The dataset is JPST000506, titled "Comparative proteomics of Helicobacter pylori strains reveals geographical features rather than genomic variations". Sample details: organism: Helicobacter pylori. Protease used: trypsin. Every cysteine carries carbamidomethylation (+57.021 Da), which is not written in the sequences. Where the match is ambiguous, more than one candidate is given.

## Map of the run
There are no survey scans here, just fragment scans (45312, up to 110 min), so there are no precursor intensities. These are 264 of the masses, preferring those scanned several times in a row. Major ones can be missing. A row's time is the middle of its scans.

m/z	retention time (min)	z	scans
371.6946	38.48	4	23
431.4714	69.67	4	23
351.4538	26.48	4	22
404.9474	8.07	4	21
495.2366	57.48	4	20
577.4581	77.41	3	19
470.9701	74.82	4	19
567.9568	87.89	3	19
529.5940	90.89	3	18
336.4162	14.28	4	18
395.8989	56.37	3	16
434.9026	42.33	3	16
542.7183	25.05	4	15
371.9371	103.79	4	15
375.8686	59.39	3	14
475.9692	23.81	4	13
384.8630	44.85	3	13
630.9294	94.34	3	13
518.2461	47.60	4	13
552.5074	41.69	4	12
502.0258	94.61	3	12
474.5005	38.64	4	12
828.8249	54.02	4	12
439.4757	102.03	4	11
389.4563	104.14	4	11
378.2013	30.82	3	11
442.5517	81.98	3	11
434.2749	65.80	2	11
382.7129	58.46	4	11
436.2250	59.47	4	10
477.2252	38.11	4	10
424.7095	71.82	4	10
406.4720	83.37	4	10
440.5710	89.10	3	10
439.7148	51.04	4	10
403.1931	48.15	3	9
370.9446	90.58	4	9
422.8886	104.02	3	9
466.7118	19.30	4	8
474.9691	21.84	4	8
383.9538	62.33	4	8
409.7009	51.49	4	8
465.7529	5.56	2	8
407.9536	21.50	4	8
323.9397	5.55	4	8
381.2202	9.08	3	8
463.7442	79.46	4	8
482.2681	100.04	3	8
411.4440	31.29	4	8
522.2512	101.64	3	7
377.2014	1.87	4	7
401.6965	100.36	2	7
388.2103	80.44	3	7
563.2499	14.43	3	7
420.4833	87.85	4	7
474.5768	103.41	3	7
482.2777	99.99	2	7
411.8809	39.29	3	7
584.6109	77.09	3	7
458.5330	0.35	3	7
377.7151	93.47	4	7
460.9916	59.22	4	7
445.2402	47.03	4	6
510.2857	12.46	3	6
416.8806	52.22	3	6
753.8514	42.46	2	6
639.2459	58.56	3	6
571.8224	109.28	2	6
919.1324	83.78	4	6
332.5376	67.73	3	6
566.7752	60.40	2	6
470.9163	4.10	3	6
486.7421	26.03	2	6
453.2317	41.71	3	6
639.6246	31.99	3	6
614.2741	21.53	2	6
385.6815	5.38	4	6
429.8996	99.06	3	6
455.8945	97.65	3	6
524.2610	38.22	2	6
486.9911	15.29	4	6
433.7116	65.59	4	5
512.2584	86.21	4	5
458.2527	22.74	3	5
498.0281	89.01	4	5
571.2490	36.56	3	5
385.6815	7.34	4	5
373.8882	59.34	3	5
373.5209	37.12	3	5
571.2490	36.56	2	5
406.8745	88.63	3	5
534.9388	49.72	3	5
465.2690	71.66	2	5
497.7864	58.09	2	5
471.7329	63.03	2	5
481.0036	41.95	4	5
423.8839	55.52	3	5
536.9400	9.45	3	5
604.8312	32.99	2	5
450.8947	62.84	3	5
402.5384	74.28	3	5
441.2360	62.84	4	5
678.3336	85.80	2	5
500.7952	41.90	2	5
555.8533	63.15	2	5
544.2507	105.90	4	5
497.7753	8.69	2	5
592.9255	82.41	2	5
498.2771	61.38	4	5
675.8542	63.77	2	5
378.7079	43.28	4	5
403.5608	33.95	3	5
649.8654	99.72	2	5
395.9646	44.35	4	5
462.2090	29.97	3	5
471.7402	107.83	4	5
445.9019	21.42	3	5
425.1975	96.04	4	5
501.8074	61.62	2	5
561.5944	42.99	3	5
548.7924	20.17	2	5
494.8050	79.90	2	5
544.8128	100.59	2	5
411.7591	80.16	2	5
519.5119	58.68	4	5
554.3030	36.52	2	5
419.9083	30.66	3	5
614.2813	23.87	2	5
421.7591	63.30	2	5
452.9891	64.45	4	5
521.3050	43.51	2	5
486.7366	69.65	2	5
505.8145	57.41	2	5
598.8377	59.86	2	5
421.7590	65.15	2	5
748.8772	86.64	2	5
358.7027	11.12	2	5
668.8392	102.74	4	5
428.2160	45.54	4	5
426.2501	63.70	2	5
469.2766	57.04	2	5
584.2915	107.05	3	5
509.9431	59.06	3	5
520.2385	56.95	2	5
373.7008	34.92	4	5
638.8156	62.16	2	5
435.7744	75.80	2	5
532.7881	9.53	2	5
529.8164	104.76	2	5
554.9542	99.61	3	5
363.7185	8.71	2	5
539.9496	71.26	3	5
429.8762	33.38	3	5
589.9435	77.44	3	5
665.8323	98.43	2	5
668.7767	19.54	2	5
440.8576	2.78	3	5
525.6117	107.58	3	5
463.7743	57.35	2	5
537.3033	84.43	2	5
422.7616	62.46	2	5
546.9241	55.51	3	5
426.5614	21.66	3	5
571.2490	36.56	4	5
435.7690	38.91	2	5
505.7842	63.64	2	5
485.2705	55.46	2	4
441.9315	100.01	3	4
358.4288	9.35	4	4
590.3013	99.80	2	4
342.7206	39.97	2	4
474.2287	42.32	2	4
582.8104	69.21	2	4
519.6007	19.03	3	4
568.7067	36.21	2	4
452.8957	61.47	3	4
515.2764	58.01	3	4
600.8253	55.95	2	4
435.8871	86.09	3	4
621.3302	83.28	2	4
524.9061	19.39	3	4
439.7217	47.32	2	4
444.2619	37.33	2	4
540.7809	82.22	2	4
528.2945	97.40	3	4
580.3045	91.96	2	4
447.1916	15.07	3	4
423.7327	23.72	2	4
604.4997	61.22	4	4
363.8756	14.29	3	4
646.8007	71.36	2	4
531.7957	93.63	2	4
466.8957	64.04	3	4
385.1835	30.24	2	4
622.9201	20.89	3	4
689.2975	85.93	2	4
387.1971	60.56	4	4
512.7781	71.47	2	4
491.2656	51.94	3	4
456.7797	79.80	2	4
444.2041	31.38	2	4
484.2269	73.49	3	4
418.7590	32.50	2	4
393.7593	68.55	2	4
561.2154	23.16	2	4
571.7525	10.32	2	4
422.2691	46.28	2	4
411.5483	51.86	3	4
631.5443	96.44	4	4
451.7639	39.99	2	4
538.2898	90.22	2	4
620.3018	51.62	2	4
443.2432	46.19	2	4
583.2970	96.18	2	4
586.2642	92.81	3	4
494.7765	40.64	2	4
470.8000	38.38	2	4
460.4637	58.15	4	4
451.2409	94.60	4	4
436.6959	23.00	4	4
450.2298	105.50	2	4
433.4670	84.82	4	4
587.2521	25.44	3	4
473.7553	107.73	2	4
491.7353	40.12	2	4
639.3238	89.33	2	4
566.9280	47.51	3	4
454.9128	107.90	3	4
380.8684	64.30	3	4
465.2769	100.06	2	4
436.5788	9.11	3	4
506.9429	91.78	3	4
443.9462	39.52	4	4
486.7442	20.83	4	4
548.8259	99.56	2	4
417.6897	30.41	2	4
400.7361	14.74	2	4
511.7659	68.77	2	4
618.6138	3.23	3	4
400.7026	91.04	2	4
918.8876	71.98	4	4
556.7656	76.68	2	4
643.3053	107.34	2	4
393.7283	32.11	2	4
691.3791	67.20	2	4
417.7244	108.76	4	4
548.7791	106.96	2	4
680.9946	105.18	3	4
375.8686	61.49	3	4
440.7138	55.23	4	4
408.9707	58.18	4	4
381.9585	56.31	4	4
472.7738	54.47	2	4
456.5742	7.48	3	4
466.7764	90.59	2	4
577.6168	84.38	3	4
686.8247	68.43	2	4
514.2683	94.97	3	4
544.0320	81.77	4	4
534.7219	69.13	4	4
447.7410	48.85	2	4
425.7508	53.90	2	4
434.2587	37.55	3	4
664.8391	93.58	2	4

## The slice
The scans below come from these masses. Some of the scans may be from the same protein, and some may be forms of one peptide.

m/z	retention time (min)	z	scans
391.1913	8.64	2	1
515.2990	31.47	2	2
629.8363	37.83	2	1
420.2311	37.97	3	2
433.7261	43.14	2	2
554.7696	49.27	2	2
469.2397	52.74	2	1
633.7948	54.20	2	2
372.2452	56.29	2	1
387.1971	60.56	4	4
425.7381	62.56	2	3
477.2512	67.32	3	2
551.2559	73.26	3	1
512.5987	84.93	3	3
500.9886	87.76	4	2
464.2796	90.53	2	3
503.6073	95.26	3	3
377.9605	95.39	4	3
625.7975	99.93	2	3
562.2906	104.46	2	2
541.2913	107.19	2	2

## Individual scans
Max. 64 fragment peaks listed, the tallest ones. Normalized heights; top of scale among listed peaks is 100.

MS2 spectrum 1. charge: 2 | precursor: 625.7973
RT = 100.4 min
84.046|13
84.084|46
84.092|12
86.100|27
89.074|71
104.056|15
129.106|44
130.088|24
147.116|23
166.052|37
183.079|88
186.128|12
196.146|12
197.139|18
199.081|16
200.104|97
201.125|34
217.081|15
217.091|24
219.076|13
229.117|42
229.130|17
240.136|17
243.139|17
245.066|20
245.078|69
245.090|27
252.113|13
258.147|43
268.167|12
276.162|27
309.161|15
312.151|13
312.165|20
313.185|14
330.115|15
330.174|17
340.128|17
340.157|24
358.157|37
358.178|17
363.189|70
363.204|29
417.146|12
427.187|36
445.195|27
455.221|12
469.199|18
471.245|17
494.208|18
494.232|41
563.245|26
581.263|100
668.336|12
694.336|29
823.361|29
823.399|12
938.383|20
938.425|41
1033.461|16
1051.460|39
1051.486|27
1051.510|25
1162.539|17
Putative peptide: AQLDELSMSEK 0.99
From: Flagellar motor switch protein FliG (fliG, O25119)
Fragment assignments:
363.189: y3+
494.232: y4+
581.263: y5+
694.336: y6+
823.399: y7+
938.425: y8+
1051.486: y9+
200.104: b2+
313.185: b3+
130.088: y1-NH3+
258.147: y2-H2O+
563.245: y5-H2O+
1162.539: y10-NH3+
183.079: b2-NH3+
445.195: int DELS
471.245: int LDEL
84.046: immonium E-H2O

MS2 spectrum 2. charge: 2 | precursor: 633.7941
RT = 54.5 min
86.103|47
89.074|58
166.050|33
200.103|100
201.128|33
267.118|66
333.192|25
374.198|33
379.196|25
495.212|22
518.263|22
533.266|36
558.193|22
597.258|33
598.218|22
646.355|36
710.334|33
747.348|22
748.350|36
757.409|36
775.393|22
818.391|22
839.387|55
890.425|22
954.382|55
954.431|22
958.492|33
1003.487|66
Against scan 1, the neutral mass is about 15.99 Da heavier. Recurring here: scan 1's b2+. Moved by the same mass: that scan's y5+ to 597.258, y6+ to 710.334, y7+ to 839.387.
Putative peptide: AQLDELSM[Oxidation]SEK 0.90
From: Flagellar motor switch protein FliG (fliG, O25119)
Fragment assignments:
597.258: y5+
710.334: y6+
839.387: y7+
200.103: b2+

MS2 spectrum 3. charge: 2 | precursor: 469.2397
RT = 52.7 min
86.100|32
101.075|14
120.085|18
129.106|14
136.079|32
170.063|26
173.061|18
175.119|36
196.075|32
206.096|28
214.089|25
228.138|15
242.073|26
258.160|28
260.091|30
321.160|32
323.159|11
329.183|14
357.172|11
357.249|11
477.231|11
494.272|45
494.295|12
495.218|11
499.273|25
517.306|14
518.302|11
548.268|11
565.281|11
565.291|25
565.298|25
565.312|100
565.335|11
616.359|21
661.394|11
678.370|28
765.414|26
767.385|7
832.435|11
Putative peptide: DGSIAGVYR 0.99
From: N-carbamoylputrescine amidase (C2842_03870, A0A0L0PBC8)
Fragment assignments:
175.119: y1+
494.272: y4+
565.312: y5+
765.414: y7+
260.091: b3+
321.160: y2-NH3+
242.073: b3-H2O+
329.183: int GSIA
136.079: immonium Y

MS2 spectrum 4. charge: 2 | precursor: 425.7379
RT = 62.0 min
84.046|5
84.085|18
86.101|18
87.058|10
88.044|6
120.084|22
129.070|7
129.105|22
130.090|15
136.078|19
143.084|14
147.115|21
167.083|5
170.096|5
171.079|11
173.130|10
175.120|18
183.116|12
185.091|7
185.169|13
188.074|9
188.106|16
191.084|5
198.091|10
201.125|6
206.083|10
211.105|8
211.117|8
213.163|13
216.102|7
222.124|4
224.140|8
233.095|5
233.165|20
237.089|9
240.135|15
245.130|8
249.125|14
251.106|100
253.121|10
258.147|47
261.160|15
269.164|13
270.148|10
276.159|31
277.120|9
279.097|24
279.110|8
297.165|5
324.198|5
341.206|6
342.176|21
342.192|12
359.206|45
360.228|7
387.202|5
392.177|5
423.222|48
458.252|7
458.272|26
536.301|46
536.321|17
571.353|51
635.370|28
Putative peptide: NTVLFEK 0.95
From: a variant or close relative of Thioredoxin reductase (trxB, P56431)
Fragment assignments:
147.115: y1+
276.159: y2+
423.222: y3+
536.301: y4+
635.370: y5+
216.102: b2+
258.147: y2-H2O+
198.091: b2-H2O+
188.106: a2+
360.228: int VLF
84.046: immonium E-H2O
120.084: immonium F

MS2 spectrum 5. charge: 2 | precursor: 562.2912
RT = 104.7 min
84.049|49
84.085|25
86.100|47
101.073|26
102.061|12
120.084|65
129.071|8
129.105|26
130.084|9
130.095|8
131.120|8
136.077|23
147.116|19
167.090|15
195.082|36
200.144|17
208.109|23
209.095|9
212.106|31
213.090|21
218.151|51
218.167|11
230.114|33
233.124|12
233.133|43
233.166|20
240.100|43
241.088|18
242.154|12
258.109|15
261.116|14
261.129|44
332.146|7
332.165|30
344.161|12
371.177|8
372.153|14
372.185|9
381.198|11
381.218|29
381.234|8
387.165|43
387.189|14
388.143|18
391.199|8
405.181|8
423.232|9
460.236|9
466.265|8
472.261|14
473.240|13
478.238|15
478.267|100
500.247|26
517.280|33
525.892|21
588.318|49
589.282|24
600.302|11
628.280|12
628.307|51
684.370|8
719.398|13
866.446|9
Putative peptide: QEFLQPYAK 0.99
From: Glucose-6-phosphate 1-dehydrogenase (zwf, Q9ZKB2)
Fragment assignments:
147.116: y1+
218.151: y2+
381.218: y3+
478.267: y4+
719.398: y6+
258.109: b2+
405.181: b3+
130.084: y1-NH3+
240.100: b2-H2O+
387.165: b3-H2O+
388.143: b3-NH3+
500.247: b4-H2O+
628.307: b5-H2O+
230.114: a2+
120.084: immonium F
136.077: immonium Y

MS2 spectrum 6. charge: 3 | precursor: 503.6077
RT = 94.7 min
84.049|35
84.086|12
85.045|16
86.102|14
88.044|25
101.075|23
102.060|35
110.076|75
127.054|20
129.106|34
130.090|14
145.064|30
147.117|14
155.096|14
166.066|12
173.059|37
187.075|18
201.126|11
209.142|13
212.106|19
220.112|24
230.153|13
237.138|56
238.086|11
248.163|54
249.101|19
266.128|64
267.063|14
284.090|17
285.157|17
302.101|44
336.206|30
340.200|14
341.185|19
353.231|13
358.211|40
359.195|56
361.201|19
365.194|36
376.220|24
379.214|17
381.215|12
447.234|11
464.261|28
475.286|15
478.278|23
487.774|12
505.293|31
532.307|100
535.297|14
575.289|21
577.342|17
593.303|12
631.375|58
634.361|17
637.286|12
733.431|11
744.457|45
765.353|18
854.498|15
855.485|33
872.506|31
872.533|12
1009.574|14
Putative peptide: DGEVVHQLVGVQTK 0.99
From: Thioredoxin (trxA, P66928)
Fragment assignments:
248.163: y2+
376.220: y3+
475.286: y4+
532.307: y5+
631.375: y6+
744.457: y7+
872.533: y8+
1009.574: y9+
505.293: y9++
302.101: b3+
637.286: b6+
765.353: b7+
230.153: y2-H2O+
358.211: y3-H2O+
359.195: y3-NH3+
854.498: y8-H2O+
855.485: y8-NH3+
284.090: b3-H2O+
285.157: int GVQ
365.194: int VHQ
464.261: int VVHQ
478.278: int VHQL

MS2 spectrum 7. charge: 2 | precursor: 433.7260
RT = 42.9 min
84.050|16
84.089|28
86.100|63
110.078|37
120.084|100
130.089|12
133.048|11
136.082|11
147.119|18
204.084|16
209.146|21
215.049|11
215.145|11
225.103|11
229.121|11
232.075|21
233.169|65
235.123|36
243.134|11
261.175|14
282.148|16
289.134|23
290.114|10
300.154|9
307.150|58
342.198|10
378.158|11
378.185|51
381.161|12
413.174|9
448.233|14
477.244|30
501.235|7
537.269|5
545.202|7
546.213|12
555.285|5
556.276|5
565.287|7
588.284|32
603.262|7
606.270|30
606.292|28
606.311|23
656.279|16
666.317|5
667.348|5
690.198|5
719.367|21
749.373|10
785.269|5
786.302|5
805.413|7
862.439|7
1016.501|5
Putative peptide: FIEVACK 0.95
From: a variant or close relative of tRNA-2-methylthio-N(6)-dimethylallyladenosine synthase (miaB, P56131)
Fragment assignments:
378.185: y3+
477.244: y4+
606.292: y5+
719.367: y6+
289.134: y2-H2O+
290.114: y2-NH3+
588.284: y5-H2O+
233.169: a2+
300.154: int EVA

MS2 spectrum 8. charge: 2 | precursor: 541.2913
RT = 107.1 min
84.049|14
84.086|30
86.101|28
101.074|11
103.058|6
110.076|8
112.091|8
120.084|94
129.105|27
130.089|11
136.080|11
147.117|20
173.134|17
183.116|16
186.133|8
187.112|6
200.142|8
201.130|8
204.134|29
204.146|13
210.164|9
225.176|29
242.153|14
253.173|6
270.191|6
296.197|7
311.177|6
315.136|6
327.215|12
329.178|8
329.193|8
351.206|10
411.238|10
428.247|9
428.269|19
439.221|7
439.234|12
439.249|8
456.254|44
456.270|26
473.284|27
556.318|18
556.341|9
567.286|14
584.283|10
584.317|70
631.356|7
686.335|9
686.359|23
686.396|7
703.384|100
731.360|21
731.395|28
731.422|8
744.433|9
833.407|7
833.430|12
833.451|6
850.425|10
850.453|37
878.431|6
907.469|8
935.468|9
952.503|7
Putative peptide: RLGEQFFGK 0.99
From: Amino acid ABC transporter substrate-binding protein (HG562_04725, A0AAE7P9K7)
Fragment assignments:
204.134: y2+
351.206: y3+
270.191: b2+
327.215: b3+
456.254: b4+
584.317: b5+
731.395: b6+
935.468: b8+
907.469: y8-H2O+
439.234: b4-NH3+
567.286: b5-NH3+
556.318: a5+

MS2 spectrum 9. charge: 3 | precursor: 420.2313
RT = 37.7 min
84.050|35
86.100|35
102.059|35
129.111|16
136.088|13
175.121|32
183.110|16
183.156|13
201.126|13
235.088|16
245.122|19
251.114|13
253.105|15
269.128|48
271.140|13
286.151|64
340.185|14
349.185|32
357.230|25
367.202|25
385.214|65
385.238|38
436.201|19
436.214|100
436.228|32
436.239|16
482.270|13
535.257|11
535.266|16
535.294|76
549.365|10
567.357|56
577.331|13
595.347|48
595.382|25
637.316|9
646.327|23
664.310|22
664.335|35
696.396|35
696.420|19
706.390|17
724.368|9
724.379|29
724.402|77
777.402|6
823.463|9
Putative peptide: ERVPLEVSSSR 0.99
From: tRNA-2-methylthio-N(6)-dimethylallyladenosine synthase (miaB, P56131)
Fragment assignments:
175.121: y1+
349.185: y3+
436.214: y4+
664.335: y6+
777.402: y7+
286.151: b2+
385.214: b3+
482.270: b4+
595.347: b5+
724.402: b6+
823.463: b7+
245.122: y2-NH3+
646.327: y6-H2O+
269.128: b2-NH3+
367.202: b3-H2O+
706.390: b6-H2O+
357.230: a3+
567.357: a5+
340.185: int PLE

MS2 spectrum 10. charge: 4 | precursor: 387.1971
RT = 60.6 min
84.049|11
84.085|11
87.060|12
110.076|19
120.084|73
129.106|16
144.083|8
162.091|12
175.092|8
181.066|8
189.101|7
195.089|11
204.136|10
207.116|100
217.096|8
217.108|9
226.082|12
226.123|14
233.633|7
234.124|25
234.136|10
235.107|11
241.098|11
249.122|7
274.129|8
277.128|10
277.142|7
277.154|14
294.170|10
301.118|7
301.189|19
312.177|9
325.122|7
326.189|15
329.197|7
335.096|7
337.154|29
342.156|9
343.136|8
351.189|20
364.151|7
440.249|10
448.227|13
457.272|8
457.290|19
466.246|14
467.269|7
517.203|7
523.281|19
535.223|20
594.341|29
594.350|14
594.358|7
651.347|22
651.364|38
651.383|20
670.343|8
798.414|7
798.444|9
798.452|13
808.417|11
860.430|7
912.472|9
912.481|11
Putative peptide: SFENGVNFGHRPGK 0.99
From: Glutamine synthetase (glnA, P94845)
Fragment assignments:
204.136: y2+
301.189: y3+
457.290: y4+
594.350: y5+
651.364: y6+
326.189: y6++
798.444: y7+
912.481: y8+
235.107: b2+
364.151: b3+
535.223: b5+
448.227: y8-NH3++
217.096: b2-H2O+
517.203: b5-H2O+
207.116: a2+
301.118: int ENG
342.156: int FGH
351.189: int GHR
120.084: immonium F

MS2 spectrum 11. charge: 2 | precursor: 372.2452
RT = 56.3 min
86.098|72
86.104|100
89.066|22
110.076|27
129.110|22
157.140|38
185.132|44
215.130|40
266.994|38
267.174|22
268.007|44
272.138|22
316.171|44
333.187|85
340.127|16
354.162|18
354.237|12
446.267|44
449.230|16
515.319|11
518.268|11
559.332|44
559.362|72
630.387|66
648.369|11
Putative peptide: IAIITGR 0.80
From: 3-deoxy-D-manno-octulosonate 8-phosphate phosphatase KdsC (BB406_00755, A0AAE5P0S6), if the peptide is right
Fragment assignments:
333.187: y3+
446.267: y4+
559.362: y5+
630.387: y6+
185.132: b2+
215.130: y4-NH3++
86.098: immonium L/I

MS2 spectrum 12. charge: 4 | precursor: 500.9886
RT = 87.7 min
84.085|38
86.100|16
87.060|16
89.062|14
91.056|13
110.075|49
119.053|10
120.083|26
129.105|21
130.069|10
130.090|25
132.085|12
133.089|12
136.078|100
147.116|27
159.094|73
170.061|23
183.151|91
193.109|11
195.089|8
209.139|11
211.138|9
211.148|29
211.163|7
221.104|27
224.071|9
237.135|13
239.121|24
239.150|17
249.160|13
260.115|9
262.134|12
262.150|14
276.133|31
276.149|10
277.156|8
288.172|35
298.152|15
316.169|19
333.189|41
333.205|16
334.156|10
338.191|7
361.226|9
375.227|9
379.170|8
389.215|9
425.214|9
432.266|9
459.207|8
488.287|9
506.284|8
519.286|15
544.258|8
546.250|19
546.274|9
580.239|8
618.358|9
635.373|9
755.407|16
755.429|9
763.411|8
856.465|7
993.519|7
Putative peptide: PLYGDNGSGM[Oxidation]HTHVSVWK 0.99
From: Glutamine synthetase (glnA, P94845)
Fragment assignments:
147.116: y1+
333.189: y2+
432.266: y3+
519.286: y4+
618.358: y5+
755.429: y6+
856.465: y7+
993.519: y8+
211.148: b2+
546.250: b5+
316.169: y2-NH3+
183.151: a2+
425.214: int THVS
136.078: immonium Y
159.094: immonium W

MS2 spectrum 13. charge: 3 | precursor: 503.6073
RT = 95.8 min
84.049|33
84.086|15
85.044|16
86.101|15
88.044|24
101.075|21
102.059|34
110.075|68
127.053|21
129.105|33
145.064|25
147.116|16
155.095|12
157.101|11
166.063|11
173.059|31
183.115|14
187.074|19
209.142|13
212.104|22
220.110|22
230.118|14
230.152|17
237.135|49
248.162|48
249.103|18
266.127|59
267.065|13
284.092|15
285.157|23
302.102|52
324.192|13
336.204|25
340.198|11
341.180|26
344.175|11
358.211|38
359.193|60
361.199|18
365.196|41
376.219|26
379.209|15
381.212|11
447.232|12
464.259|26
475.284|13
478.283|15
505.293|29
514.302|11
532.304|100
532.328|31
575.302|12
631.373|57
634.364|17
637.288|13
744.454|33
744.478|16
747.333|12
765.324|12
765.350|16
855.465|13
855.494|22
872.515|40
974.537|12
The same precursor as scan 6. The peaks in common include that scan's y2+, y3+, y4+, y5+, y6+, y7+, y8+ and y9++.
Putative peptide: DGEVVHQLVGVQTK 0.99
From: Thioredoxin (trxA, P66928)
Fragment assignments:
147.116: y1+
248.162: y2+
376.219: y3+
475.284: y4+
532.304: y5+
631.373: y6+
744.454: y7+
872.515: y8+
505.293: y9++
173.059: b2+
302.102: b3+
637.288: b6+
765.350: b7+
230.152: y2-H2O+
358.211: y3-H2O+
359.193: y3-NH3+
514.302: y5-H2O+
855.494: y8-NH3+
284.092: b3-H2O+
747.333: b7-H2O+
145.064: a2+
237.135: int VH
285.157: int GVQ
336.204: int VVH
379.209: int HQL
464.259: int VVHQ

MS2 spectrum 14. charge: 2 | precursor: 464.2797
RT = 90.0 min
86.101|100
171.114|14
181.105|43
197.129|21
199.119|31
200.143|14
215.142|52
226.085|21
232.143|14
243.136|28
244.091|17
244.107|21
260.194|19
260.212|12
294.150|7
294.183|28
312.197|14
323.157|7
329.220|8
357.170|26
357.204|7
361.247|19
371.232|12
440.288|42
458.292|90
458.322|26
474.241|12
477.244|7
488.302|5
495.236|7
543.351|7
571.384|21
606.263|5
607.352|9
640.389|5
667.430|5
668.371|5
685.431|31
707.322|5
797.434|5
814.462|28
Putative peptide: IENIPTIK 0.90; alternatively IENPITLK 0.10
More than one sequence is compatible with the scan.
From: Nicotinate phosphoribosyltransferase (AM496_03995, A0ABD4B6H3)
Fragment assignments for the leading candidate:
260.194: y2+
361.247: y3+
458.292: y4+
571.384: y5+
685.431: y6+
814.462: y7+
243.136: b2+
357.170: b3+
668.371: b6+
440.288: y4-H2O+
797.434: y7-NH3+
215.142: a2+

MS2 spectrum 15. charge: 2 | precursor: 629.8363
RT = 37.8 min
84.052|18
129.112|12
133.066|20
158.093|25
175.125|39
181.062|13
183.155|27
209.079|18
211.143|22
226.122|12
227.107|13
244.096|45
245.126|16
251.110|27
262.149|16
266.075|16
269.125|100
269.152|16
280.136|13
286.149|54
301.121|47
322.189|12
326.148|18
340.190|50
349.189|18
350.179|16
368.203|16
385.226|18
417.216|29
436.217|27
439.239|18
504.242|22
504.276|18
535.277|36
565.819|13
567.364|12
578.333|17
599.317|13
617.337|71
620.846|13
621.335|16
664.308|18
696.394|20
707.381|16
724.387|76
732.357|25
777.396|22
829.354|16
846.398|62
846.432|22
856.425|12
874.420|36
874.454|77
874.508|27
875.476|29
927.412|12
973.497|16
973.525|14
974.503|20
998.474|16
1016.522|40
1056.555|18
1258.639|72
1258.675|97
The same neutral mass as scan 9, at another charge and at about the same time. Shared peaks include that scan's b2+, b6+, y3+, y4+ and y7+.
Putative peptide: ERVPLEVSSSR 0.99
From: tRNA-2-methylthio-N(6)-dimethylallyladenosine synthase (miaB, P56131)
Fragment assignments:
262.149: y2+
349.189: y3+
436.217: y4+
535.277: y5+
777.396: y7+
874.454: y8+
973.525: y9+
286.149: b2+
385.226: b3+
724.387: b6+
158.093: y1-NH3+
245.126: y2-NH3+
269.125: b2-NH3+
578.333: b5-NH3+
707.381: b6-NH3+
696.394: a6+
620.846: precursor-H2O++
621.335: precursor-NH3++
129.112: immonium R

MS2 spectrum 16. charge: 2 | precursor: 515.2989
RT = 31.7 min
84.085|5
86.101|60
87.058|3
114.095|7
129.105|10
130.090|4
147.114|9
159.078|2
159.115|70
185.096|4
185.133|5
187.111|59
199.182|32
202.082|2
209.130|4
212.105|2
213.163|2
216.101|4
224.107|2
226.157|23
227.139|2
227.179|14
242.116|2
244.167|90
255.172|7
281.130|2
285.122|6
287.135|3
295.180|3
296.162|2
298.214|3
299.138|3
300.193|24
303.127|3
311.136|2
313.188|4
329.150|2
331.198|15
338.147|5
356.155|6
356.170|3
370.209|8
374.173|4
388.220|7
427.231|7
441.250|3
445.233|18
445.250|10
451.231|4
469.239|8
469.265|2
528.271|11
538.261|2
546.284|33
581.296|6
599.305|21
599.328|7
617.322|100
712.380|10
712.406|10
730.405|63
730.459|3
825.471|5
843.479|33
Putative peptide: SVIIATGGSPK 0.99
From: Thioredoxin reductase (trxB, P56431)
Fragment assignments:
147.114: y1+
244.167: y2+
331.198: y3+
388.220: y4+
445.233: y5+
546.284: y6+
617.322: y7+
730.405: y8+
843.479: y9+
187.111: b2+
300.193: b3+
226.157: y2-H2O+
227.139: y2-NH3+
313.188: y3-H2O+
370.209: y4-H2O+
427.231: y5-H2O+
528.271: y6-H2O+
599.305: y7-H2O+
712.406: y8-H2O+
825.471: y9-H2O+
159.115: a2+
159.078: int TG
202.082: int GGS
242.116: int GSP
287.135: int ATGG
298.214: int IIA
299.138: int GGSP

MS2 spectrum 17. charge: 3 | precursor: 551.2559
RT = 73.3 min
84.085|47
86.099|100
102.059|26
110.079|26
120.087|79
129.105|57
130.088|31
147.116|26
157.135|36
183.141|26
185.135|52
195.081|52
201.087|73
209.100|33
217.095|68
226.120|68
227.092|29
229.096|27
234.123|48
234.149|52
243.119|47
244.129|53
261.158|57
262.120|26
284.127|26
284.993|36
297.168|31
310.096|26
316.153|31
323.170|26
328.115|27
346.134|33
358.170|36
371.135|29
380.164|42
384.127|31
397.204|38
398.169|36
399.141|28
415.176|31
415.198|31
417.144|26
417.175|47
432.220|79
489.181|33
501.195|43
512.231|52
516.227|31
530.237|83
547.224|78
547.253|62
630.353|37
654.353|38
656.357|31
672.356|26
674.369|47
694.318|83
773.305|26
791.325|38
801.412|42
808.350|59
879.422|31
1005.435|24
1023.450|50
Putative peptide: IAETDVSGANFDGNNK 0.90
From: Basal-body rod modification protein FlgD (B0X41_00110, A0AB36KEE3)
Fragment assignments:
261.158: y2+
432.220: y4+
547.253: y5+
694.318: y6+
808.350: y7+
1023.450: y10+
512.231: y10++
530.237: b5+
130.088: y1-NH3+
244.129: y2-NH3+
358.170: y3-NH3+
415.198: y4-NH3+
791.325: y7-NH3+
1005.435: y10-H2O+
397.204: b4-H2O+
157.135: a2+
316.153: int TDV
86.099: immonium L/I

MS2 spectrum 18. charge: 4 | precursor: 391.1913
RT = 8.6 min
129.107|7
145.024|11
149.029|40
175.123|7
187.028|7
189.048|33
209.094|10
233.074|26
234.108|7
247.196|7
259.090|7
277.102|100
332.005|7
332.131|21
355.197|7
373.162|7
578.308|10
Putative peptide: no peptide assigned

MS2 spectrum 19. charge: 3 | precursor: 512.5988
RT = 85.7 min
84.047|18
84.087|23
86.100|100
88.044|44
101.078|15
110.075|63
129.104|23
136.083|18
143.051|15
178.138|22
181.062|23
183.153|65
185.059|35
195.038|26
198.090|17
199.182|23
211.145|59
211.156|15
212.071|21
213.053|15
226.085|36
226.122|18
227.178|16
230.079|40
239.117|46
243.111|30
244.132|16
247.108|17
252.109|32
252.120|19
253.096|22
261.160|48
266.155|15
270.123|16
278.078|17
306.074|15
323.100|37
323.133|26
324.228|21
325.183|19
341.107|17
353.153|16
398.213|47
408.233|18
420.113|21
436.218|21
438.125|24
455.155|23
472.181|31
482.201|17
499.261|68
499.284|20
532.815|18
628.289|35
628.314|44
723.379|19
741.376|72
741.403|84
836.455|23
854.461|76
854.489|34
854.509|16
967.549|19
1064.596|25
Putative peptide: DNQNPLILETHNK 0.99
From: a variant or close relative of Glucose-6-phosphate 1-dehydrogenase (zwf, Q9ZKB2)
Fragment assignments:
261.160: y2+
398.213: y3+
499.261: y4+
628.314: y5+
741.376: y6+
854.461: y7+
967.549: y8+
1064.596: y9+
532.815: y9++
230.079: b2+
472.181: b4+
244.132: y2-NH3+
723.379: y6-H2O+
836.455: y7-H2O+
213.053: b2-NH3+
341.107: b3-NH3+
455.155: b4-NH3+
324.228: int PLI
353.153: int THN
482.201: int ETHN

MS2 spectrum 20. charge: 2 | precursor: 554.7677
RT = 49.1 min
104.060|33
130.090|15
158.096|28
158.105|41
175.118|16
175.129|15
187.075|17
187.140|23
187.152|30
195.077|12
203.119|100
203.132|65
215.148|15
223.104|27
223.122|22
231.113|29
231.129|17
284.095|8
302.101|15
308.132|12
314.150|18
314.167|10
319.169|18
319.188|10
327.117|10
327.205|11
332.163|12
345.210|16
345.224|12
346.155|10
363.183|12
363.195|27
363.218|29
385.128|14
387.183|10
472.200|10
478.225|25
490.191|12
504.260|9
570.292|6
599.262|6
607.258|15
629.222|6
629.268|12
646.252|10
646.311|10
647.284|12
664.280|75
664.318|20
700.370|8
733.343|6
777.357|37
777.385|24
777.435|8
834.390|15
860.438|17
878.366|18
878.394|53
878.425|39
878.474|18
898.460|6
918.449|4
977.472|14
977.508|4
Putative peptide: MVTLGEDTSR 0.99
From: Acid--amine ligase YgiC (ygiC, A0AAD1G4H9)
Fragment assignments:
175.118: y1+
363.195: y3+
478.225: y4+
607.258: y5+
664.280: y6+
777.385: y7+
878.425: y8+
977.472: y9+
231.113: b2+
332.163: b3+
314.150: b3-H2O+
203.119: a2+

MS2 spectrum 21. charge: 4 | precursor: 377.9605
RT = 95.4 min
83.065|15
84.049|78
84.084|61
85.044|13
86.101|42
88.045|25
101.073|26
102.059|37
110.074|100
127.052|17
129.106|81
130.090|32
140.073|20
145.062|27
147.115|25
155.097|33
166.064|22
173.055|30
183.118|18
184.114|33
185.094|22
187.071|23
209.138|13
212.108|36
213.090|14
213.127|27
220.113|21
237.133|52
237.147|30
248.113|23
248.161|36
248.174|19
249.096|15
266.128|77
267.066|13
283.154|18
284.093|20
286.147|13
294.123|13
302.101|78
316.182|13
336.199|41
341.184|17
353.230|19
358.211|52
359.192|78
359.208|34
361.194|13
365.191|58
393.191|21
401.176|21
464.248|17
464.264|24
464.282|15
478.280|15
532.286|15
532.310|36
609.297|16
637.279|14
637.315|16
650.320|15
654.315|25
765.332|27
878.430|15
The same neutral mass as scan 6, at another charge. Recurring here: that scan's b3+, y2+ and y5+.
Putative peptide: DGEVVHQLVGVQTK 0.90
From: Thioredoxin (trxA, P66928)
Fragment assignments:
147.115: y1+
248.161: y2+
532.310: y5+
173.055: b2+
302.101: b3+
878.430: b8+
358.211: y3-H2O+
359.192: y3-NH3+
284.093: b3-H2O+
145.062: a2+
365.191: int VHQ
464.264: int VVHQ
478.280: int VHQL
110.074: immonium H

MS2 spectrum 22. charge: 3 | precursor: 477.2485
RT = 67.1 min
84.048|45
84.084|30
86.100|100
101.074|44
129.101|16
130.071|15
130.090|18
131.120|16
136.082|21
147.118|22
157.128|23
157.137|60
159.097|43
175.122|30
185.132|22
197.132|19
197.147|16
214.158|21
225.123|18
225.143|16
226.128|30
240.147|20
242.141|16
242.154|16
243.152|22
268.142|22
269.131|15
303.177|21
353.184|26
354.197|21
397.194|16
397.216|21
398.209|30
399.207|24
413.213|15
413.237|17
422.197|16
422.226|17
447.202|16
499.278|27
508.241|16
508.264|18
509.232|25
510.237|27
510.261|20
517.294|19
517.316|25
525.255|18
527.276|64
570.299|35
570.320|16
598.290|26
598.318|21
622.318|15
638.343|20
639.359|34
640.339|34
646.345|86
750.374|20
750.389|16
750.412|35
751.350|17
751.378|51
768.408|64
Putative peptide: RQQNAWETIQR 0.98
From: N-carbamoylputrescine amidase (C2842_03870, A0A0L0PBC8)
Fragment assignments:
175.122: y1+
303.177: y2+
517.316: y4+
646.345: y5+
413.237: b3+
527.276: b4+
598.318: b5+
268.142: b2-NH3+
510.237: b4-NH3+
499.278: a4+
570.320: a5+
86.100: immonium L/I
101.074: immonium Q

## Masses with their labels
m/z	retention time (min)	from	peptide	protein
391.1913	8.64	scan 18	no label	-
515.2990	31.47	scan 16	SVIIATGGSPK	trxB
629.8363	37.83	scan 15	ERVPLEVSSSR	miaB
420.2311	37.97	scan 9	ERVPLEVSSSR	miaB
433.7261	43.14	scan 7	FIEVACK	a variant or close relative of miaB
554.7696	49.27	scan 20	MVTLGEDTSR	ygiC
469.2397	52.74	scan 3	DGSIAGVYR	N-carbamoylputrescine amidase (A0A0L0PBC8)
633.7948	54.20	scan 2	AQLDELSM[Oxidation]SEK	fliG
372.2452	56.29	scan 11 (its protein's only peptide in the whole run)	IAIITGR (uncertain)	3-deoxy-D-manno-octulosonate 8-phosphate phosphatase KdsC (A0AAE5P0S6), if the peptide is right (rests on one peptide)
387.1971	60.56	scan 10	SFENGVNFGHRPGK	glnA
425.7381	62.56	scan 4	NTVLFEK	a variant or close relative of trxB
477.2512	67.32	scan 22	RQQNAWETIQR	N-carbamoylputrescine amidase (A0A0L0PBC8)
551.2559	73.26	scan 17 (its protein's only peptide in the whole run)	IAETDVSGANFDGNNK	Basal-body rod modification protein FlgD (A0AB36KEE3) (rests on one peptide)
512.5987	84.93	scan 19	DNQNPLILETHNK	a variant or close relative of zwf
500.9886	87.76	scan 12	PLYGDNGSGM[Oxidation]HTHVSVWK	glnA
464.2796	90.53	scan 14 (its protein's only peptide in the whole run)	IENIPTIK	Nicotinate phosphoribosyltransferase (A0ABD4B6H3) (rests on one peptide)
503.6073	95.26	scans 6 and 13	DGEVVHQLVGVQTK	trxA
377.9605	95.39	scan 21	DGEVVHQLVGVQTK	trxA
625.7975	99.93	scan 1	AQLDELSMSEK	fliG
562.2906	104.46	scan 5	QEFLQPYAK	zwf
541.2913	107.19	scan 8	RLGEQFFGK	Amino acid ABC transporter substrate-binding protein (A0AAE7P9K7)

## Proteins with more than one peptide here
- Scans 3 and 22: 2 peptides of N-carbamoylputrescine amidase (C2842_03870, A0A0L0PBC8). These scans cover residues 106-114 and 191-201 of its 292 residues.
- Scans 4 and 16: 2 peptides of Thioredoxin reductase (trxB, P56431) or of its close relatives.
- Scans 5 and 19: 2 peptides of Glucose-6-phosphate 1-dehydrogenase (zwf, Q9ZKB2) or of its close relatives.
- Scans 7, 9 and 15: 2 peptides of tRNA-2-methylthio-N(6)-dimethylallyladenosine synthase (miaB, P56131) or of its close relatives.
- Scans 10 and 12: 2 peptides of Glutamine synthetase (glnA, P94845). These scans cover residues 173-186 and 269-286 of its 481 residues.